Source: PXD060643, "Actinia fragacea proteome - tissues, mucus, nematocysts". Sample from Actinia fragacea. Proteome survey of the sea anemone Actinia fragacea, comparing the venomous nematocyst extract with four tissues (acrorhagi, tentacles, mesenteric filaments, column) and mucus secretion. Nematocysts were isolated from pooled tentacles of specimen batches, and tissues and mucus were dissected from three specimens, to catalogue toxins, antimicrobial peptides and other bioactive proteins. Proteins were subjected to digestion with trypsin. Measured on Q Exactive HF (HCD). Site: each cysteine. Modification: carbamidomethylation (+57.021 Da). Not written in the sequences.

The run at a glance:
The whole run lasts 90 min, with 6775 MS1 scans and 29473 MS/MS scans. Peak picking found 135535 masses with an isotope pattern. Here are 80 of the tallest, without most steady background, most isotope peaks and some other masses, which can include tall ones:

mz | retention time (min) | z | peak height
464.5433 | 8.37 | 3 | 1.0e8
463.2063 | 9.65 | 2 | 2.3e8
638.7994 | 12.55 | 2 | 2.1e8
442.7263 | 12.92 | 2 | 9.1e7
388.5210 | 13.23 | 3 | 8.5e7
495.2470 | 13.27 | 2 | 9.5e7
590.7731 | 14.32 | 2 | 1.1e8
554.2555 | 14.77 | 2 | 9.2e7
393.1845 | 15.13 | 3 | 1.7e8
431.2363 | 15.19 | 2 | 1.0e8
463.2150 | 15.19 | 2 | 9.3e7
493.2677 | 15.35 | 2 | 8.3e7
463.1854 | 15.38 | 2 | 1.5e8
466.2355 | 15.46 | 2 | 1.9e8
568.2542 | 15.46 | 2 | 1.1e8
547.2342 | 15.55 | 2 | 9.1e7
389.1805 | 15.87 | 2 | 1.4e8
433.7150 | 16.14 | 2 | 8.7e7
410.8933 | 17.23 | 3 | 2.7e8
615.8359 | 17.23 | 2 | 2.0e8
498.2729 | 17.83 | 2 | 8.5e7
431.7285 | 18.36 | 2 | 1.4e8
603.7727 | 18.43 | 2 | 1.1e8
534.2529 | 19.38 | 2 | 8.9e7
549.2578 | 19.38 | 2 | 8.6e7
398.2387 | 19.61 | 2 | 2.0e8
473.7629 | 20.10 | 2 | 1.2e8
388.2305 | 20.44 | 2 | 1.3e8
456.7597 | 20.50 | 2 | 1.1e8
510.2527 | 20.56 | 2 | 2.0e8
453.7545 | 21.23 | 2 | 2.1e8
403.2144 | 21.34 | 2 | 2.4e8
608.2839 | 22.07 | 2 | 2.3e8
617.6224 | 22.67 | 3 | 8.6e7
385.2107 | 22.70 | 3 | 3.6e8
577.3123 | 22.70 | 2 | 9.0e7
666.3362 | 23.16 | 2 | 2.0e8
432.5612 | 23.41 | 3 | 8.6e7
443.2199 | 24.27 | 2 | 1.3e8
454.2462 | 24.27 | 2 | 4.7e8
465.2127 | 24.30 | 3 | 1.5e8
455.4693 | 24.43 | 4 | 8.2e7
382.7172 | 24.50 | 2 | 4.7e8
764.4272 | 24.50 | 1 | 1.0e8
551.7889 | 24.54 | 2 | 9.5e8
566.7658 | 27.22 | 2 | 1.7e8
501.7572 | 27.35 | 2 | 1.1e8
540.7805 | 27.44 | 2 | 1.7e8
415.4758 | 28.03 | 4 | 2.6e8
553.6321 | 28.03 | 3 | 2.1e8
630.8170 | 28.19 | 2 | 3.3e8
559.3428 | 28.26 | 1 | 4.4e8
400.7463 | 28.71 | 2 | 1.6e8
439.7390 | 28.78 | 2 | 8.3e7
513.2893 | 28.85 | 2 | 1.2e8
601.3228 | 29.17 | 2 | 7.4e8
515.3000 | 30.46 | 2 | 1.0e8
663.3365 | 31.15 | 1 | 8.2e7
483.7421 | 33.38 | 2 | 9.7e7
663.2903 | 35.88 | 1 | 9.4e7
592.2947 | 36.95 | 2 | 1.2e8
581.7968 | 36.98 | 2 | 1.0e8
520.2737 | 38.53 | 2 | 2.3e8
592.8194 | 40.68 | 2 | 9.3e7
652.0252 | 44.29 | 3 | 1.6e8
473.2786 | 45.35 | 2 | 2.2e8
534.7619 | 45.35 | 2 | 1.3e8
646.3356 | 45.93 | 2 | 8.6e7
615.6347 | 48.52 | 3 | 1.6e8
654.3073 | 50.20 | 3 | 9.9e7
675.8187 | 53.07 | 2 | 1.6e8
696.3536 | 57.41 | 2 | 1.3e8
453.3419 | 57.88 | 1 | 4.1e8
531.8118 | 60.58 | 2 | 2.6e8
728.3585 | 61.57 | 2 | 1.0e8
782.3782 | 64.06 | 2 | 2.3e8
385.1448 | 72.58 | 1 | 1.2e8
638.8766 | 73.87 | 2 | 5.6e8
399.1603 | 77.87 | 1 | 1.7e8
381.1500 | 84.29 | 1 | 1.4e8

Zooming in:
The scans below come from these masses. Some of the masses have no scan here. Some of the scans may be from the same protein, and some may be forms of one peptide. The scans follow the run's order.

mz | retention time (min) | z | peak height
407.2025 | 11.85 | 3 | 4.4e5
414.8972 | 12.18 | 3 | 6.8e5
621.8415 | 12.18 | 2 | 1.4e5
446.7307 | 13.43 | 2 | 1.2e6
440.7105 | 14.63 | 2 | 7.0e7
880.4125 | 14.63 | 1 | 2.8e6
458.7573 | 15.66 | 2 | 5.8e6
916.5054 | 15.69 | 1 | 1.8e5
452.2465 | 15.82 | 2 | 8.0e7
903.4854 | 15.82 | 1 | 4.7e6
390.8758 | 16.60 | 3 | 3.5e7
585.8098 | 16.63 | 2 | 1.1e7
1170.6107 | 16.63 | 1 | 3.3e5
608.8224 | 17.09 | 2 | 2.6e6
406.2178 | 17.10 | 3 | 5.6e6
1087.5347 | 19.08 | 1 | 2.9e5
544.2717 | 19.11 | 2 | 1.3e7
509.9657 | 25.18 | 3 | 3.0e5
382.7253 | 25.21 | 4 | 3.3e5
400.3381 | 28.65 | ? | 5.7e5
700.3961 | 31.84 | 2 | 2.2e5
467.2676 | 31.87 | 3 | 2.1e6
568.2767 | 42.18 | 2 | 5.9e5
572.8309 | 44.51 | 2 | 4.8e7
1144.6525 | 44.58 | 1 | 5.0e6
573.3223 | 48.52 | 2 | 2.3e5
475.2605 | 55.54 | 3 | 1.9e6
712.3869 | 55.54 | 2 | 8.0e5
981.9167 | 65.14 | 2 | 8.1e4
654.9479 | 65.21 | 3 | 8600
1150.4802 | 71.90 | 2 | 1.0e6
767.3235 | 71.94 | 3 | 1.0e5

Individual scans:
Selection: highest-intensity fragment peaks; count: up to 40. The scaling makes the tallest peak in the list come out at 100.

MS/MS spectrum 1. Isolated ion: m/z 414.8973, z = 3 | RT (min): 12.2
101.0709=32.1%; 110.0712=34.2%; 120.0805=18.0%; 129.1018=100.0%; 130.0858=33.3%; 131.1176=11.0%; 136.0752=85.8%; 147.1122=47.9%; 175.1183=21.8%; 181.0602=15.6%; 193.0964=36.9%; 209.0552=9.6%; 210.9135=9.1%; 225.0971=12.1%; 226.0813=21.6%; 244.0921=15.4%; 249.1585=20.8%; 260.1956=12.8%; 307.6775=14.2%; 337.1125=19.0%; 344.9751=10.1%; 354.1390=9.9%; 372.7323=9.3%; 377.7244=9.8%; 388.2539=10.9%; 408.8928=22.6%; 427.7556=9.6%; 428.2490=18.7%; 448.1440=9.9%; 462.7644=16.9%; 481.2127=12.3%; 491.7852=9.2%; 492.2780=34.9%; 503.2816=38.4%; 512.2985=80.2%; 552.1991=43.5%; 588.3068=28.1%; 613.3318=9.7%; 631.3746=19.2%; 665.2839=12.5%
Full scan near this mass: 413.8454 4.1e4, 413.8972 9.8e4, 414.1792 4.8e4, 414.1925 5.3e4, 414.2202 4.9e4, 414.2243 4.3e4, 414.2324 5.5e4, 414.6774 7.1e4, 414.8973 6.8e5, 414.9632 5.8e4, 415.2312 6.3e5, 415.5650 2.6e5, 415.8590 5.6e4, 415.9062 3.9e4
Fragment matches:
* 147.1122 = y1 +K
* 260.1956 = y2 +L
* 388.2539 = y3 +Q
* 503.2816 = y4 +D
* 631.3746 = y5 +K
* 372.7323 = y6^2+ +L
* 129.1018 = y1-18
* 130.0858 = y1-17
* 307.6775 = y5-17^2+
* 427.7556 = y7-18^2+
* 428.2490 = y7-17^2+
* 491.7852 = y8-18^2+
* 492.2780 = y8-17^2+
* 225.0971 = b2-18
* 226.0813 = b2-17
* 354.1390 = b3-17
* 481.2127 = b4-18
* 101.0709 = a1
* 408.8928 = prec-18^3+
Rank 1: QNQQLKDQLK [99%]
Source protein: Major antigen-like (LOC116302485, A0A6P8ILG1, Actinia tenebrosa)

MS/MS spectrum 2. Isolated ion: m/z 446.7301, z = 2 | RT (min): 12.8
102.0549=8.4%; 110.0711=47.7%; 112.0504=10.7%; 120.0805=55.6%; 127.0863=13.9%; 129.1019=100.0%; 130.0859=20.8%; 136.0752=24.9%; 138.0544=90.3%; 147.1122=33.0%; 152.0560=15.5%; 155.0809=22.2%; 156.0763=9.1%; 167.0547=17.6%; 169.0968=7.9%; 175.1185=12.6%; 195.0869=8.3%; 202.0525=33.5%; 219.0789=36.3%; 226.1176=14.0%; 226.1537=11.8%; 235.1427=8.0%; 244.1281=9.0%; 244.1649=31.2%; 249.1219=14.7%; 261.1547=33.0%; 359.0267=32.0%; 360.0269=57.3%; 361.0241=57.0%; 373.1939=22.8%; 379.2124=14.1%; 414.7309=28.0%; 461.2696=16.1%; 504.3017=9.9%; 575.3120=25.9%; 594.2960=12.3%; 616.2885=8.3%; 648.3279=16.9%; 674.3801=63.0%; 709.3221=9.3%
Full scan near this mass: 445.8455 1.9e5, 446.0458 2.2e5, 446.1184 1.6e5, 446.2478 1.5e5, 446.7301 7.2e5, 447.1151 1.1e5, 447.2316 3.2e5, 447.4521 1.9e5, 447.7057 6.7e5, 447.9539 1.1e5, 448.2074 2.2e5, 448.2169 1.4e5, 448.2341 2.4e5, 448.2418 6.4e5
Fragment matches:
* 147.1122 = y1 +K
* 261.1547 = y2 +N
* 461.2696 = y4 +SL
* 575.3120 = y5 +N
* 674.3801 = y6 +V
* 219.0789 = b2 +AM[+15.9949]
* 129.1019 = y1-18
* 130.0859 = y1-17
* 244.1281 = y2-17
* 155.0809 = b2-64
* 414.7309 = prec-64^2+
Rank 1: AM[+15.9949]VNSLNK [99%]
Source protein: Major antigen-like (LOC116302485, A0A6P8ILG1, Actinia tenebrosa)

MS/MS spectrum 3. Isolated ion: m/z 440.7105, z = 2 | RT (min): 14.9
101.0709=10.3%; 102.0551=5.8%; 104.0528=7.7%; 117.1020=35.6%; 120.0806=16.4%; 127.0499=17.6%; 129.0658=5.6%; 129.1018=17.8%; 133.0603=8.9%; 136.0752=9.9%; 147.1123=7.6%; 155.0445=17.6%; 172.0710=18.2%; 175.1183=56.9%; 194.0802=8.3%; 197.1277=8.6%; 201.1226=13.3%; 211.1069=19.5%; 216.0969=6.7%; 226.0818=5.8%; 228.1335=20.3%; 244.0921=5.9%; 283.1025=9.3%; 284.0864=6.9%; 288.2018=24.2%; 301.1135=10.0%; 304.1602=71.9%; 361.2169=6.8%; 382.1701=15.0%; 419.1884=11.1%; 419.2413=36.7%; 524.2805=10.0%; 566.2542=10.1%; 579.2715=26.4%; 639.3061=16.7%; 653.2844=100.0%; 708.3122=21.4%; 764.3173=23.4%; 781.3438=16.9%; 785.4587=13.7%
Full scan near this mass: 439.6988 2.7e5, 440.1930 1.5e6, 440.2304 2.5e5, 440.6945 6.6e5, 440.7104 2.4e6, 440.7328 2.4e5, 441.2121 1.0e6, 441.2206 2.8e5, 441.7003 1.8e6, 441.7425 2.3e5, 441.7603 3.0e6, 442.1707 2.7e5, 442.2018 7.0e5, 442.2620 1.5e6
Fragment matches:
* 175.1183 = y1 +R
* 304.1602 = y2 +E
* 419.1884 = y3 +D
* 566.2542 = y4 +F
* 653.2844 = y5 +S
* 781.3438 = y6 +Q
* 228.1335 = b2 +VQ
* 764.3173 = y6-17
* 382.1701 = y6-18^2+
* 211.1069 = b2-17
* 216.0969 = int QS
* 101.0709 = immonium Q
* 102.0551 = immonium E
* 120.0806 = immonium F
Rank 1: VQSFDER [99%]
Source protein: Major antigen-like (LOC116302485, A0A6P8ILG1, Actinia tenebrosa)

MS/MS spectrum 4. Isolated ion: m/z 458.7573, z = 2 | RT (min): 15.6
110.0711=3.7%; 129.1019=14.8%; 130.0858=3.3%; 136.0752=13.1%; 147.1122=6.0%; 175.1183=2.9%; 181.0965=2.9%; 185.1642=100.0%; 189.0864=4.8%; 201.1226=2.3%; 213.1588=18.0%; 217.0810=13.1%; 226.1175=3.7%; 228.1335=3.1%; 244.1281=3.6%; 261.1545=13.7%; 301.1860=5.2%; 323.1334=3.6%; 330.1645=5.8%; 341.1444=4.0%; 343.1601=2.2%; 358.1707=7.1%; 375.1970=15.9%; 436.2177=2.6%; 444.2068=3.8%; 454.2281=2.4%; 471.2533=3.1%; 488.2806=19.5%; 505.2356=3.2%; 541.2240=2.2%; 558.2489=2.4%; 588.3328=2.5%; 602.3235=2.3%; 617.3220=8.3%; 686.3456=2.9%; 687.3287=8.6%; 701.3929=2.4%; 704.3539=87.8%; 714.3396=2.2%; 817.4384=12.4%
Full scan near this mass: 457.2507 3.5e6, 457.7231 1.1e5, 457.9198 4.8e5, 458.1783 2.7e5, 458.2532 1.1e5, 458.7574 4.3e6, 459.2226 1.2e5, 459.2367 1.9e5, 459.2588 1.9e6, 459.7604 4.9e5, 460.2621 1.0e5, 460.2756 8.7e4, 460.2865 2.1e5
Fragment matches:
* 147.1122 = y1 +K
* 261.1545 = y2 +N
* 375.1970 = y3 +N
* 488.2806 = y4 +L
* 617.3220 = y5 +E
* 704.3539 = y6 +S
* 817.4384 = y7 +I
* 213.1588 = b2 +VI
* 129.1019 = y1-18
* 130.0858 = y1-17
* 244.1281 = y2-17
* 358.1707 = y3-17
* 471.2533 = y4-17
* 686.3456 = y6-18
* 687.3287 = y6-17
* 185.1642 = a2
* 189.0864 = int SE-28
* 201.1226 = int IS
* 217.0810 = int SE
* 228.1335 = int LN
* 330.1645 = int ISE
* 444.2068 = int SELN
Rank 1: VISELNNK [98%]
Source protein: Major antigen-like (LOC116302485, A0A6P8ILG1, Actinia tenebrosa)

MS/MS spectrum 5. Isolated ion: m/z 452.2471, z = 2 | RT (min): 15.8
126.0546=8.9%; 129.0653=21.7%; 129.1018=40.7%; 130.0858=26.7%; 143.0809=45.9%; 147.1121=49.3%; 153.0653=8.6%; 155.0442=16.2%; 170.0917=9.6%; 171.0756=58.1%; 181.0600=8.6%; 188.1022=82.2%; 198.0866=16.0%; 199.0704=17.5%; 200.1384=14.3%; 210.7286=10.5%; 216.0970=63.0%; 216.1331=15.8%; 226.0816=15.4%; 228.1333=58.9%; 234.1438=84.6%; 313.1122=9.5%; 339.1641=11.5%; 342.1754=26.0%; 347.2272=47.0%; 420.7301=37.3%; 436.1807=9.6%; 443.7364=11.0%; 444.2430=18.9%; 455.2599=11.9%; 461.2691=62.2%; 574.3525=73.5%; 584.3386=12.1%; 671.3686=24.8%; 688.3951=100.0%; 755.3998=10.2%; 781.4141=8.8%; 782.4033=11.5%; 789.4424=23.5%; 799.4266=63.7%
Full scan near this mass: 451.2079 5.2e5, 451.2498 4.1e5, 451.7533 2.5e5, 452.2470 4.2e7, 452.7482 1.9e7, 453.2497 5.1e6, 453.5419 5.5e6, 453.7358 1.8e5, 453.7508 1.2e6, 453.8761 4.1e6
Fragment matches:
* 147.1121 = y1 +K
* 234.1438 = y2 +S
* 347.2272 = y3 +L
* 461.2691 = y4 +N
* 574.3525 = y5 +L
* 688.3951 = y6 +N
* 789.4424 = y7 +T
* 216.0970 = b2 +NT
* 129.1018 = y1-18
* 130.0858 = y1-17
* 216.1331 = y2-18
* 444.2430 = y4-17
* 671.3686 = y6-17
* 198.0866 = b2-18
* 199.0704 = b2-17
* 313.1122 = b3-17
* 188.1022 = a2
* 443.7364 = prec-17^2+
* 200.1384 = int NL-28
* 228.1333 = int NL
* 342.1754 = int NLN
* 455.2599 = int NLNL
Rank 1: NTNLNLSK [99%]
Source protein: Major antigen-like (LOC116302485, A0A6P8ILG1, Actinia tenebrosa)

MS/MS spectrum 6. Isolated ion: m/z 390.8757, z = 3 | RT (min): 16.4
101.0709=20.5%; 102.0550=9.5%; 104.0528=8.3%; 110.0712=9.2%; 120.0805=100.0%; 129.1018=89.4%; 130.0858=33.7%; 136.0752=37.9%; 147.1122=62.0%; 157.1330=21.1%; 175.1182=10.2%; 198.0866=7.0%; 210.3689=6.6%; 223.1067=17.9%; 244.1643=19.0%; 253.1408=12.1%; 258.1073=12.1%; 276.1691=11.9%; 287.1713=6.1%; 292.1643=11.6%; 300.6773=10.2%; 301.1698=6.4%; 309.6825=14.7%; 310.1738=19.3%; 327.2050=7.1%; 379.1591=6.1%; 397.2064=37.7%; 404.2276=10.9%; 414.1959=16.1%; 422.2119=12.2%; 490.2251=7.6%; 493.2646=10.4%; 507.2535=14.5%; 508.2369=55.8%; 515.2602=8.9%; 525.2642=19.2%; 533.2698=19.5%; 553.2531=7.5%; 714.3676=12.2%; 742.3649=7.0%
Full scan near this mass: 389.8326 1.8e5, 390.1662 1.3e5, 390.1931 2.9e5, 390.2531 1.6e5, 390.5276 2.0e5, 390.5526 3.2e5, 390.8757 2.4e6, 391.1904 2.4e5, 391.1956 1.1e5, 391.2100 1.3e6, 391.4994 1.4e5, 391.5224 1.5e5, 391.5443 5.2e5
Fragment matches:
* 147.1122 = y1 +K
* 310.1738 = y2 +Y
* 397.2064 = y3 +S
* 525.2642 = y4 +Q
* 276.1691 = b2 +FK
* 404.2276 = b3 +Q
* 533.2698 = b4 +E
* 129.1018 = y1-18
* 130.0858 = y1-17
* 292.1643 = y2-18
* 507.2535 = y4-18
* 508.2369 = y4-17
* 515.2602 = b4-18
* 258.1073 = int QE
* 379.1591 = int QSY
* 101.0709 = immonium Q
* 102.0550 = immonium E
* 120.0805 = immonium F
* 136.0752 = immonium Y
Rank 1: FKQELQSYK [99%]
Source protein: Major antigen-like (LOC116302485, A0A6P8ILG1, Actinia tenebrosa)

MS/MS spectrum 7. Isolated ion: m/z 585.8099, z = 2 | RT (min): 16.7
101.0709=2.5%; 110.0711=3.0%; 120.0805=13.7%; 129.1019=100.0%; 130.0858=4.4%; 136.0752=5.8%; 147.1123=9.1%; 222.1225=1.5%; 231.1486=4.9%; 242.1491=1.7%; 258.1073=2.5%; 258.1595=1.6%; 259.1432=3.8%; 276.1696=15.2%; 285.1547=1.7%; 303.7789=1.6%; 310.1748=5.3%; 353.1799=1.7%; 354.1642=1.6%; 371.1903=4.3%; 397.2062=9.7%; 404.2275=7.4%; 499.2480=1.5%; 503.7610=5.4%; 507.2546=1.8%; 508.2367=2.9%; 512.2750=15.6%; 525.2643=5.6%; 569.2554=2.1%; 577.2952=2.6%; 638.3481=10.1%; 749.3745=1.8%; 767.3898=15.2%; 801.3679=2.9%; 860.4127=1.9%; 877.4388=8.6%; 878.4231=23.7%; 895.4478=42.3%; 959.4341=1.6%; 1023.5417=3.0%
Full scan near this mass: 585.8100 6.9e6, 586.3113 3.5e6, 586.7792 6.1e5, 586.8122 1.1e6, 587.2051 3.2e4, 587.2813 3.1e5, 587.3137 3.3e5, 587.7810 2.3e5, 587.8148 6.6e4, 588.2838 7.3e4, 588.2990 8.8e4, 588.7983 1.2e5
The same neutral mass as scan 6, in a different charge state and at about the same time. Recurring here: scan 6's b2, b3, y1, y2, y3 and y4.
Fragment matches:
* 147.1123 = y1 +K
* 310.1748 = y2 +Y
* 397.2062 = y3 +S
* 525.2643 = y4 +Q
* 638.3481 = y5 +L
* 767.3898 = y6 +E
* 895.4478 = y7 +Q
* 1023.5417 = y8 +K
* 512.2750 = y8^2+
* 276.1696 = b2 +FK
* 404.2275 = b3 +Q
* 129.1019 = y1-18
* 130.0858 = y1-17
* 507.2546 = y4-18
* 508.2367 = y4-17
* 749.3745 = y6-18
* 877.4388 = y7-18
* 878.4231 = y7-17
* 258.1595 = b2-18
* 259.1432 = b2-17
* 577.2952 = prec-17^2+
* 242.1491 = int LQ
* 258.1073 = int QE
* 353.1799 = int QEL-18
* 371.1903 = int QEL
* 499.2480 = int QELQ
* 101.0709 = immonium Q
* 120.0805 = immonium F
* 136.0752 = immonium Y
Rank 1: FKQELQSYK [99%]
Source protein: Major antigen-like (LOC116302485, A0A6P8ILG1, Actinia tenebrosa)

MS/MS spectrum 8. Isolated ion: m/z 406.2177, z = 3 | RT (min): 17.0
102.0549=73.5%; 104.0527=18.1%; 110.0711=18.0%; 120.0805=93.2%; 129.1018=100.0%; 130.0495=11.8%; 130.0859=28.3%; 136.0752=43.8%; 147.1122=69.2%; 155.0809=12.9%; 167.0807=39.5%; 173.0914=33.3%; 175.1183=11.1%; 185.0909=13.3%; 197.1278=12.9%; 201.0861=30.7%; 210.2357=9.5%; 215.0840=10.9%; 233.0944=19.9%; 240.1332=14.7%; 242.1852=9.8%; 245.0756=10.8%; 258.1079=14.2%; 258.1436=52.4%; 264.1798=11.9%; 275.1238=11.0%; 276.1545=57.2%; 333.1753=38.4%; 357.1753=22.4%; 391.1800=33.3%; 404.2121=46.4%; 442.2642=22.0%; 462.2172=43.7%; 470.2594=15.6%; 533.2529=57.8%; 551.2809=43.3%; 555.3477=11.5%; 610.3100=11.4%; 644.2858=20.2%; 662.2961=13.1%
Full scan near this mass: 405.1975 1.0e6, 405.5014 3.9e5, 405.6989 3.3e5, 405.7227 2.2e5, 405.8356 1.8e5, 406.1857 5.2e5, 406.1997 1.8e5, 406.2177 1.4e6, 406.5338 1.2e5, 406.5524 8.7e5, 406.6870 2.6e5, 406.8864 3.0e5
Fragment matches:
* 147.1122 = y1 +K
* 276.1545 = y2 +E
* 391.1800 = y3 +D
* 462.2172 = y4 +A
* 533.2529 = y5 +A
* 662.2961 = y6 +E
* 242.1852 = b2 +LK
* 442.2642 = b4 +AE
* 555.3477 = b5 +L
* 129.1018 = y1-18
* 130.0859 = y1-17
* 258.1436 = y2-18
* 644.2858 = y6-18
* 258.1079 = int AAD
* 102.0549 = immonium E
Rank 1: LKAELEAADEK [99%]
Source protein: Major antigen-like (LOC116302485, A0A6P8ILG1, Actinia tenebrosa)

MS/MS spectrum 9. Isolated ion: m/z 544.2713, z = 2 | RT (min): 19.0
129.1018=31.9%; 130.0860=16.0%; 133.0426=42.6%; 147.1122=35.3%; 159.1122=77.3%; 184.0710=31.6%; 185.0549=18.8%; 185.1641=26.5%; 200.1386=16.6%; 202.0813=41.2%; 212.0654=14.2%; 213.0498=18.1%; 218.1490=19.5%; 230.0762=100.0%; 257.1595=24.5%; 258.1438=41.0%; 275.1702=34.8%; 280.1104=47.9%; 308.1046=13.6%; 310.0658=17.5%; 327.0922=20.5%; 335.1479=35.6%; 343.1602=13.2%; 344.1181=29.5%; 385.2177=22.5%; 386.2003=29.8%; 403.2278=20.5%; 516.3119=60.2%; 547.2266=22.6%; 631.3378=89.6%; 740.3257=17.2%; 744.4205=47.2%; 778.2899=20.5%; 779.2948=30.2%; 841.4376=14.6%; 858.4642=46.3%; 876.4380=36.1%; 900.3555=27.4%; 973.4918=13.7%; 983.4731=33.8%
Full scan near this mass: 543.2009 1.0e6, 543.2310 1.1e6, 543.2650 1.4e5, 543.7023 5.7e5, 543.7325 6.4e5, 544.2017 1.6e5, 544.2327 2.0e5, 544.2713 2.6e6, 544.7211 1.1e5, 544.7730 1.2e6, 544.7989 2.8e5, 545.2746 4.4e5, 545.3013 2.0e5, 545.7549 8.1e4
Fragment matches:
* 147.1122 = y1 +K
* 275.1702 = y2 +Q
* 403.2278 = y3 +Q
* 516.3119 = y4 +L
* 631.3378 = y5 +D
* 744.4205 = y6 +L
* 858.4642 = y7 +N
* 973.4918 = y8 +D
* 230.0762 = b2 +ND
* 344.1181 = b3 +N
* 129.1018 = y1-18
* 130.0860 = y1-17
* 257.1595 = y2-18
* 258.1438 = y2-17
* 385.2177 = y3-18
* 386.2003 = y3-17
* 841.4376 = y7-17
* 212.0654 = b2-18
* 213.0498 = b2-17
* 327.0922 = b3-17
* 202.0813 = a2
* 343.1602 = int DNL
Rank 1: NDNLDLQQK [99%]
Source protein: Major antigen-like (LOC116302485, A0A6P8ILG1, Actinia tenebrosa)

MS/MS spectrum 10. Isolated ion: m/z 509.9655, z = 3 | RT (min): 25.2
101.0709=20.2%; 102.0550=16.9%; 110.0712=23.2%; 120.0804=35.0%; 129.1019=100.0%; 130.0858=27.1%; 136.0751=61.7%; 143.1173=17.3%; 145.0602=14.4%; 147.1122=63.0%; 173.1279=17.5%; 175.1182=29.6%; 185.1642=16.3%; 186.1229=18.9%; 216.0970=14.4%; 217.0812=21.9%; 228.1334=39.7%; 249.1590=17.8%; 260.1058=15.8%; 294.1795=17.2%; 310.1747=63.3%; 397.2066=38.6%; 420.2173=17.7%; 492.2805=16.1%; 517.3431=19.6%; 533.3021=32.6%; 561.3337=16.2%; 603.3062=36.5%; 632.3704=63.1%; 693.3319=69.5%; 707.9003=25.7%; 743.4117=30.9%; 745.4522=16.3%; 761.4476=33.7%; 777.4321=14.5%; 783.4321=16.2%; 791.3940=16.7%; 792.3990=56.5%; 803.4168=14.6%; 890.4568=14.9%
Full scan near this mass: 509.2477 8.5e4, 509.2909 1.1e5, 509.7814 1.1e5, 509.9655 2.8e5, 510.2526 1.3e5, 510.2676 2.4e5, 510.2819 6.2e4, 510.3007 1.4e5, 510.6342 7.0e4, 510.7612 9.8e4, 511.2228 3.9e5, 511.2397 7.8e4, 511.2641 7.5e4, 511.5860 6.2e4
Fragment matches:
* 147.1122 = y1 +K
* 517.3431 = y4 +TLR
* 632.3704 = y5 +D
* 745.4522 = y6 +I
* 707.9003 = y12^2+
* 783.4321 = b7
* 129.1019 = y1-18
* 130.0858 = y1-17
* 143.1173 = a2
* 101.0709 = immonium Q
* 102.0550 = immonium E
Rank 1: IGKLENQIDTLRK [90%]
Source protein: Major antigen-like (LOC116302485, A0A6P8ILG1, Actinia tenebrosa)

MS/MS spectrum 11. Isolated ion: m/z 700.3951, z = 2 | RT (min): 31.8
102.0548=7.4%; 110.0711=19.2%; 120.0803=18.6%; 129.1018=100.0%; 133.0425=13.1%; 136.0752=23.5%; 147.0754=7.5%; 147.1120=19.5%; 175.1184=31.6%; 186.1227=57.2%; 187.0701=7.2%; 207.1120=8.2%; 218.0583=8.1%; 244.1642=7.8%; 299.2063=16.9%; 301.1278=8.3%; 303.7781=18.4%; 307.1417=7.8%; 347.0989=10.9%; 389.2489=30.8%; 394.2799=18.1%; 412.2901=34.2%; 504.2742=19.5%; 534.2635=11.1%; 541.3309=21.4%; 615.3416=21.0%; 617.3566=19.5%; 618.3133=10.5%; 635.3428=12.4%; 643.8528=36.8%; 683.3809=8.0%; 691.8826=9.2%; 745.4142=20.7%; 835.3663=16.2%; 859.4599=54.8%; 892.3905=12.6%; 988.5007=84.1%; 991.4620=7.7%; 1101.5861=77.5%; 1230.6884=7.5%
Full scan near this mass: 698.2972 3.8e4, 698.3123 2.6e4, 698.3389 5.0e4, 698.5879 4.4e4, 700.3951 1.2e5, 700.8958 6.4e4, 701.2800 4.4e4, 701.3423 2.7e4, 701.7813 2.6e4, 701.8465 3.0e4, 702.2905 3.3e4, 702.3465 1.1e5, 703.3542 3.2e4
Compared with scan 10, this peptide measures about 128.10 Da lighter. Shifted by that mass, divided by the ion's charge: that scan's y4 to 389.2489 (y3 here), y5 to 504.2742 (y4 here), y6 to 617.3566 (y5 here), y12^2+ to 643.8528 (y11^2+ here).
Fragment matches:
* 175.1184 = y1 +R
* 389.2489 = y3 +TL
* 504.2742 = y4 +D
* 617.3566 = y5 +I
* 745.4142 = y6 +Q
* 859.4599 = y7 +N
* 988.5007 = y8 +E
* 1101.5861 = y9 +L
* 615.3416 = y10^2+ +K
* 643.8528 = y11^2+ +G
* 299.2063 = b3 +IGK
* 412.2901 = b4 +L
* 541.3309 = b5 +E
* 635.3428 = y11-17^2+
* 394.2799 = b4-18
* 691.8826 = prec-17^2+
* 186.1227 = int GK
* 102.0548 = immonium E
Rank 1: IGKLENQIDTLR [99%]
Source protein: Major antigen-like (LOC116302485, A0A6P8ILG1, Actinia tenebrosa)

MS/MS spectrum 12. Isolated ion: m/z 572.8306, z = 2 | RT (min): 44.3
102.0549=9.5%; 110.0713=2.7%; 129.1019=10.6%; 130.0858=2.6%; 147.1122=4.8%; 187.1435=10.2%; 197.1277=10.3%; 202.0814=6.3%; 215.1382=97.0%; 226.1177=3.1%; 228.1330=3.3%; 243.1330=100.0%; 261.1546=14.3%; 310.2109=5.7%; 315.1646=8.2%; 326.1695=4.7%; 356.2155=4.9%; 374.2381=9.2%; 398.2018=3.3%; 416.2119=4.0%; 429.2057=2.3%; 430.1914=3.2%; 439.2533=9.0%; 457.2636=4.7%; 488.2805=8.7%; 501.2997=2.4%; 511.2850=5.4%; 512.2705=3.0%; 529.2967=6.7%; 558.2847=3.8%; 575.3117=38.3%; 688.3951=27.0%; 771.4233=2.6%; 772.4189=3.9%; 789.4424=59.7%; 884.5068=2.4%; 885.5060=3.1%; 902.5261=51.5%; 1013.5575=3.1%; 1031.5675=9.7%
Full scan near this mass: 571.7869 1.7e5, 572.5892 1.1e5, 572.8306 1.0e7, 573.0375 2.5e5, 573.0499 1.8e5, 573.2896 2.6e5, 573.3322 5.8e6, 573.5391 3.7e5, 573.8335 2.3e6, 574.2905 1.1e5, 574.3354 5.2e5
Fragment matches:
* 147.1122 = y1 +K
* 261.1546 = y2 +N
* 374.2381 = y3 +L
* 488.2805 = y4 +N
* 575.3117 = y5 +S
* 688.3951 = y6 +I
* 789.4424 = y7 +T
* 902.5261 = y8 +I
* 1031.5675 = y9 +E
* 243.1330 = b2 +LE
* 356.2155 = b3 +I
* 457.2636 = b4 +T
* 771.4233 = b7 +ISN
* 884.5068 = b8 +L
* 129.1019 = y1-18
* 130.0858 = y1-17
* 558.2847 = y5-17
* 772.4189 = y7-17
* 885.5060 = y8-17
* 1013.5575 = y9-18
* 439.2533 = b4-18
* 215.1382 = a2
* 202.0814 = int SN
* 228.1330 = int NL
* 315.1646 = int ISN
* 416.2119 = int TISN
* 429.2057 = int SNLN
* 102.0549 = immonium E
Rank 1: LEITISNLNK [99%]
Source protein: Major antigen-like (LOC116302485, A0A6P8ILG1, Actinia tenebrosa)

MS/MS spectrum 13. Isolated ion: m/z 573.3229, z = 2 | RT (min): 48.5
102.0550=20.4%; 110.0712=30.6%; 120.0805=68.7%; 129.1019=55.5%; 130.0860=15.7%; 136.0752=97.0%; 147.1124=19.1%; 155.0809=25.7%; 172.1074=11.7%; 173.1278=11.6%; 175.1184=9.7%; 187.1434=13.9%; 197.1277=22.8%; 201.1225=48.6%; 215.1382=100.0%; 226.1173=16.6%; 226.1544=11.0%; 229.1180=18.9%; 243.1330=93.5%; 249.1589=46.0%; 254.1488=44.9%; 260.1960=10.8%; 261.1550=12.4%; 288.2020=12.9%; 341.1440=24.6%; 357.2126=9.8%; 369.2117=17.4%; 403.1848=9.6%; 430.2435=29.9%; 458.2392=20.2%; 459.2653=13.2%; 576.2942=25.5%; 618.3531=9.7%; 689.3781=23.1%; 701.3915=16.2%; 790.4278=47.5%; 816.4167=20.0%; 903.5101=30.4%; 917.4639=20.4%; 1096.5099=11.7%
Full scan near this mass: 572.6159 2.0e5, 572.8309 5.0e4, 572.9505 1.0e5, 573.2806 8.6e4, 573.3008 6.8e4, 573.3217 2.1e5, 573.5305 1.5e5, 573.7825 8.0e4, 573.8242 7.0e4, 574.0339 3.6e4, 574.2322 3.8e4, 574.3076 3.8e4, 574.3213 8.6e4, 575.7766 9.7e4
Relative to scan 12, this peptide measures about 0.98 Da heavier. The peaks in common include scan 12's b2, y1 and y2. Moved by the same mass: scan 12's y5 to 576.2942, y6 to 689.3781, y7 to 790.4278, y8 to 903.5101.
Fragment matches:
* 147.1124 = y1 +K
* 261.1550 = y2 +N
* 576.2942 = y5 +SN[+0.9840]L
* 689.3781 = y6 +I
* 790.4278 = y7 +T
* 903.5101 = y8 +I
* 243.1330 = b2 +LE
* 129.1019 = y1-18
* 130.0860 = y1-17
* 357.2126 = y3-17
* 215.1382 = a2
* 102.0550 = immonium E
Rank 1: LEITISN[+0.9840]LNK [95%]
Source protein: Major antigen-like (LOC116302485, A0A6P8ILG1, Actinia tenebrosa)

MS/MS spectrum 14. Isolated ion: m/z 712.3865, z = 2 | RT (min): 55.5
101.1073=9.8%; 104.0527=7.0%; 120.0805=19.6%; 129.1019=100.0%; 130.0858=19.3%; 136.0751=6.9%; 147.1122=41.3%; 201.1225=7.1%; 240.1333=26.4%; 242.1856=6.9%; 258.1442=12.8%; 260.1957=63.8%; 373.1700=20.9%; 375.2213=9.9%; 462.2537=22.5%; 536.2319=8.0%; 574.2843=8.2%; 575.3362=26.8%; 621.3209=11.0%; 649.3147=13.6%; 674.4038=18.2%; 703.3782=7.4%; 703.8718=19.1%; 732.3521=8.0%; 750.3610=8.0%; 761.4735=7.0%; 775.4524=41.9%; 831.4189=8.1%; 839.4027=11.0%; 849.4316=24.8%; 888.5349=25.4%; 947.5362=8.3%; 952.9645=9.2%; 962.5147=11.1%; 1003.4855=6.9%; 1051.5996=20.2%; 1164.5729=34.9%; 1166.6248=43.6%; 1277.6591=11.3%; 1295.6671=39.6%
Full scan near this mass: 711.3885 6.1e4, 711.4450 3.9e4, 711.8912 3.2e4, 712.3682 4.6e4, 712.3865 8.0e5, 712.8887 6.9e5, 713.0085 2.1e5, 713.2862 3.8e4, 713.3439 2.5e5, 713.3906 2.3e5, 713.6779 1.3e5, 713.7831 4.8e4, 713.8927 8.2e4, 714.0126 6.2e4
Fragment matches:
* 147.1122 = y1 +K
* 260.1957 = y2 +L
* 375.2213 = y3 +D
* 462.2537 = y4 +S
* 575.3362 = y5 +L
* 674.4038 = y6 +V
* 775.4524 = y7 +T
* 888.5349 = y8 +L
* 1051.5996 = y9 +Y
* 1166.6248 = y10 +D
* 1295.6671 = y11 +E
* 258.1442 = b2 +KE
* 373.1700 = b3 +D
* 536.2319 = b4 +Y
* 649.3147 = b5 +L
* 750.3610 = b6 +T
* 849.4316 = b7 +V
* 962.5147 = b8 +L
* 1164.5729 = b10 +SD
* 1277.6591 = b11 +L
* 129.1019 = y1-18
* 130.0858 = y1-17
* 242.1856 = y2-18
* 240.1333 = b2-18
* 732.3521 = b6-18
* 831.4189 = b7-18
* 101.1073 = a1
* 621.3209 = a5
* 703.3782 = prec-18^2+
* 703.8718 = prec-17^2+
* 201.1225 = int TV
* 136.0751 = immonium Y
Rank 1: KEDYLTVLSDLK [99%]
Source protein: Major antigen-like (LOC116302485, A0A6P8ILG1, Actinia tenebrosa)

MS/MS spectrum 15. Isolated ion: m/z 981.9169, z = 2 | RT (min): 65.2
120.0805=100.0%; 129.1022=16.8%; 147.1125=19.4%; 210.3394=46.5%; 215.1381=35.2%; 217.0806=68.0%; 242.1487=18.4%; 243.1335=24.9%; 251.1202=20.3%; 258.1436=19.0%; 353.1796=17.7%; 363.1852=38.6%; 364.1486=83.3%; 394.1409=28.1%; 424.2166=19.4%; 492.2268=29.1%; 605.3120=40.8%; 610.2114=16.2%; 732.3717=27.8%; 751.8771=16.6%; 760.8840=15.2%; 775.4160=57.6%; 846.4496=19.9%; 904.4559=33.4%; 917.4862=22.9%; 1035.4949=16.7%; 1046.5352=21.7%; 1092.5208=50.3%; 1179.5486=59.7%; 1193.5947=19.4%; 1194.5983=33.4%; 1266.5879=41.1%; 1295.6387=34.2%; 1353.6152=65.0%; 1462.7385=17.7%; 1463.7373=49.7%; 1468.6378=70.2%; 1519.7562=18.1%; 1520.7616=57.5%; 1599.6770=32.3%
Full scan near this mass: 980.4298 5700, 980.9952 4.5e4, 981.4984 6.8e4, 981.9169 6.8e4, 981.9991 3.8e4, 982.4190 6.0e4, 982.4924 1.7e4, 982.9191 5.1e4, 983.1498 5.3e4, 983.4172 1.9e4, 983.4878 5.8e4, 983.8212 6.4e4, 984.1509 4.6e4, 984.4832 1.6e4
Fragment matches:
* 147.1125 = y1 +K
* 363.1852 = y3 +SE
* 492.2268 = y4 +E
* 605.3120 = y5 +L
* 775.4160 = y7 +GL
* 904.4559 = y8 +E
* 1035.4949 = y9 +M
* 1092.5208 = y10 +G
* 1179.5486 = y11 +S
* 1266.5879 = y12 +S
* 1353.6152 = y13 +S
* 1468.6378 = y14 +D
* 1599.6770 = y15 +M
* 217.0806 = b2 +TD
* 364.1486 = b3 +F
* 610.2114 = b5 +MD
* 129.1022 = y1-18
* 258.1436 = y2-18
* 215.1381 = int LE-28
* 243.1335 = int LE
* 394.1409 = int DFM
* 120.0805 = immonium F
Rank 1: TDFMDSSSGMEGLLESEK [99%]
Source protein: Major antigen-like (LOC116302485, A0A6P8ILG1, Actinia tenebrosa)

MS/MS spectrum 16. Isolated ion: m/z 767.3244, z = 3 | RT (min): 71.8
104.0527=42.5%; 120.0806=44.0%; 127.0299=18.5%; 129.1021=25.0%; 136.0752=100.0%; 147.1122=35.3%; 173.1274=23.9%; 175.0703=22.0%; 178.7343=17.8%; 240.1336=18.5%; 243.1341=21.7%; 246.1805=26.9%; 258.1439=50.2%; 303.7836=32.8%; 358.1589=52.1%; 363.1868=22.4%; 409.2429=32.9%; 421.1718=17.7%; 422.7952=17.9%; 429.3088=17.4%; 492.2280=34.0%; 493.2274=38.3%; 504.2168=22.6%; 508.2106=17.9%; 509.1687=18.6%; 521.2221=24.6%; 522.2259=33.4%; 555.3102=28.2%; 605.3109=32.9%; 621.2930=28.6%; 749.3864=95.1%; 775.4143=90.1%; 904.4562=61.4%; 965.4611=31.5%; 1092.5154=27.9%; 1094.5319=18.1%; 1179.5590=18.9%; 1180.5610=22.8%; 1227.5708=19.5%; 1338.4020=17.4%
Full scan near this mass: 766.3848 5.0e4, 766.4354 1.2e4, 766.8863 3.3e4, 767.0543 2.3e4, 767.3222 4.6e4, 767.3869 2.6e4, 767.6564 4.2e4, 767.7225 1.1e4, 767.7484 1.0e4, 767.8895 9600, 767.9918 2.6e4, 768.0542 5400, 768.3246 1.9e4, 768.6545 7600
Relative to scan 15, the neutral mass is about 337.13 Da heavier. Recurring here: that scan's y1, y3, y4, y5, y7, y8, y10 and y11.
Fragment matches:
* 147.1122 = y1 +K
* 363.1868 = y3 +SE
* 492.2280 = y4 +E
* 605.3109 = y5 +L
* 775.4143 = y7 +GL
* 904.4562 = y8 +E
* 1092.5154 = y10 +GM
* 1179.5590 = y11 +S
* 175.0703 = b2 +SS
* 129.1021 = y1-18
* 258.1439 = y2-18
* 421.1718 = b4-18
* 243.1341 = int LE
* 509.1687 = int DFMD
* 104.0527 = immonium M
* 120.0806 = immonium F
* 136.0752 = immonium Y
* 1180.5610 = y11 iso1
Rank 1: SSYTDFMDSSSGMEGLLESEK [90%]
Source protein: Major antigen-like (LOC116302485, A0A6P8ILG1, Actinia tenebrosa)

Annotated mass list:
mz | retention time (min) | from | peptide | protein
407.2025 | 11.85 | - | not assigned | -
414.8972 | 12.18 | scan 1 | QNQQLKDQLK | Major antigen-like (A0A6P8ILG1)
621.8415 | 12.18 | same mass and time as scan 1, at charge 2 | QNQQLKDQLK | Major antigen-like (A0A6P8ILG1)
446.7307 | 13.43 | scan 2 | AM[+15.9949]VNSLNK | Major antigen-like (A0A6P8ILG1)
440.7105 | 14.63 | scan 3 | VQSFDER | Major antigen-like (A0A6P8ILG1)
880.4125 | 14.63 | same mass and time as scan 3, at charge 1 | VQSFDER | Major antigen-like (A0A6P8ILG1)
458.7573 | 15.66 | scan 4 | VISELNNK | Major antigen-like (A0A6P8ILG1)
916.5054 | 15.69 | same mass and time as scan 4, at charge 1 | VISELNNK | Major antigen-like (A0A6P8ILG1)
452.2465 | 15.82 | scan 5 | NTNLNLSK | Major antigen-like (A0A6P8ILG1)
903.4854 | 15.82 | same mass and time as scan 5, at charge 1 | NTNLNLSK | Major antigen-like (A0A6P8ILG1)
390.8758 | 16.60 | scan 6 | FKQELQSYK | Major antigen-like (A0A6P8ILG1)
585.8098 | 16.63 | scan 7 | FKQELQSYK | Major antigen-like (A0A6P8ILG1)
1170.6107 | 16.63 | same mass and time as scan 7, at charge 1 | FKQELQSYK | Major antigen-like (A0A6P8ILG1)
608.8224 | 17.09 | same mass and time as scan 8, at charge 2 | LKAELEAADEK | Major antigen-like (A0A6P8ILG1)
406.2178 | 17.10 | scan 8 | LKAELEAADEK | Major antigen-like (A0A6P8ILG1)
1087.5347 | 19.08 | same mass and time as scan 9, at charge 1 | NDNLDLQQK | Major antigen-like (A0A6P8ILG1)
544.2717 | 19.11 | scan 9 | NDNLDLQQK | Major antigen-like (A0A6P8ILG1)
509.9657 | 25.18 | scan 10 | IGKLENQIDTLRK | Major antigen-like (A0A6P8ILG1)
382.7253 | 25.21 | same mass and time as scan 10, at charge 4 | IGKLENQIDTLRK | Major antigen-like (A0A6P8ILG1)
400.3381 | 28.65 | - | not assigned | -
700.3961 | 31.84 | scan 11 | IGKLENQIDTLR | Major antigen-like (A0A6P8ILG1)
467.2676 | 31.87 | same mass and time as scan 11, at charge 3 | IGKLENQIDTLR | Major antigen-like (A0A6P8ILG1)
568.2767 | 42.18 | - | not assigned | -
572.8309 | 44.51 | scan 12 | LEITISNLNK | Major antigen-like (A0A6P8ILG1)
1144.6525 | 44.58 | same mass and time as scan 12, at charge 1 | LEITISNLNK | Major antigen-like (A0A6P8ILG1)
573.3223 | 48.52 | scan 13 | LEITISN[+0.9840]LNK | Major antigen-like (A0A6P8ILG1)
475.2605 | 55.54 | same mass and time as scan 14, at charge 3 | KEDYLTVLSDLK | Major antigen-like (A0A6P8ILG1)
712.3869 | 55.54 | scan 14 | KEDYLTVLSDLK | Major antigen-like (A0A6P8ILG1)
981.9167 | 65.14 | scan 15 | TDFMDSSSGMEGLLESEK | Major antigen-like (A0A6P8ILG1)
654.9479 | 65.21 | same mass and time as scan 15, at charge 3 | TDFMDSSSGMEGLLESEK | Major antigen-like (A0A6P8ILG1)
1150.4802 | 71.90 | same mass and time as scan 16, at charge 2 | SSYTDFMDSSSGMEGLLESEK | Major antigen-like (A0A6P8ILG1)
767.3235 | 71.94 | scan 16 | SSYTDFMDSSSGMEGLLESEK | Major antigen-like (A0A6P8ILG1)

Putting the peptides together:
- Scans 1, 2, 3, 4, 5, 6, 7, 8, 9, 10, 11, 12, 13, 14, 15 and 16: 14 peptides of Major antigen-like (LOC116302485, A0A6P8ILG1, Actinia tenebrosa). These scans cover residues 829-849, 866-872, 883-893, 950-972, 1012-1019, 1122-1133, 1197-1214, 1247-1255, 1277-1284 and 1347-1355 of its 2835 residues.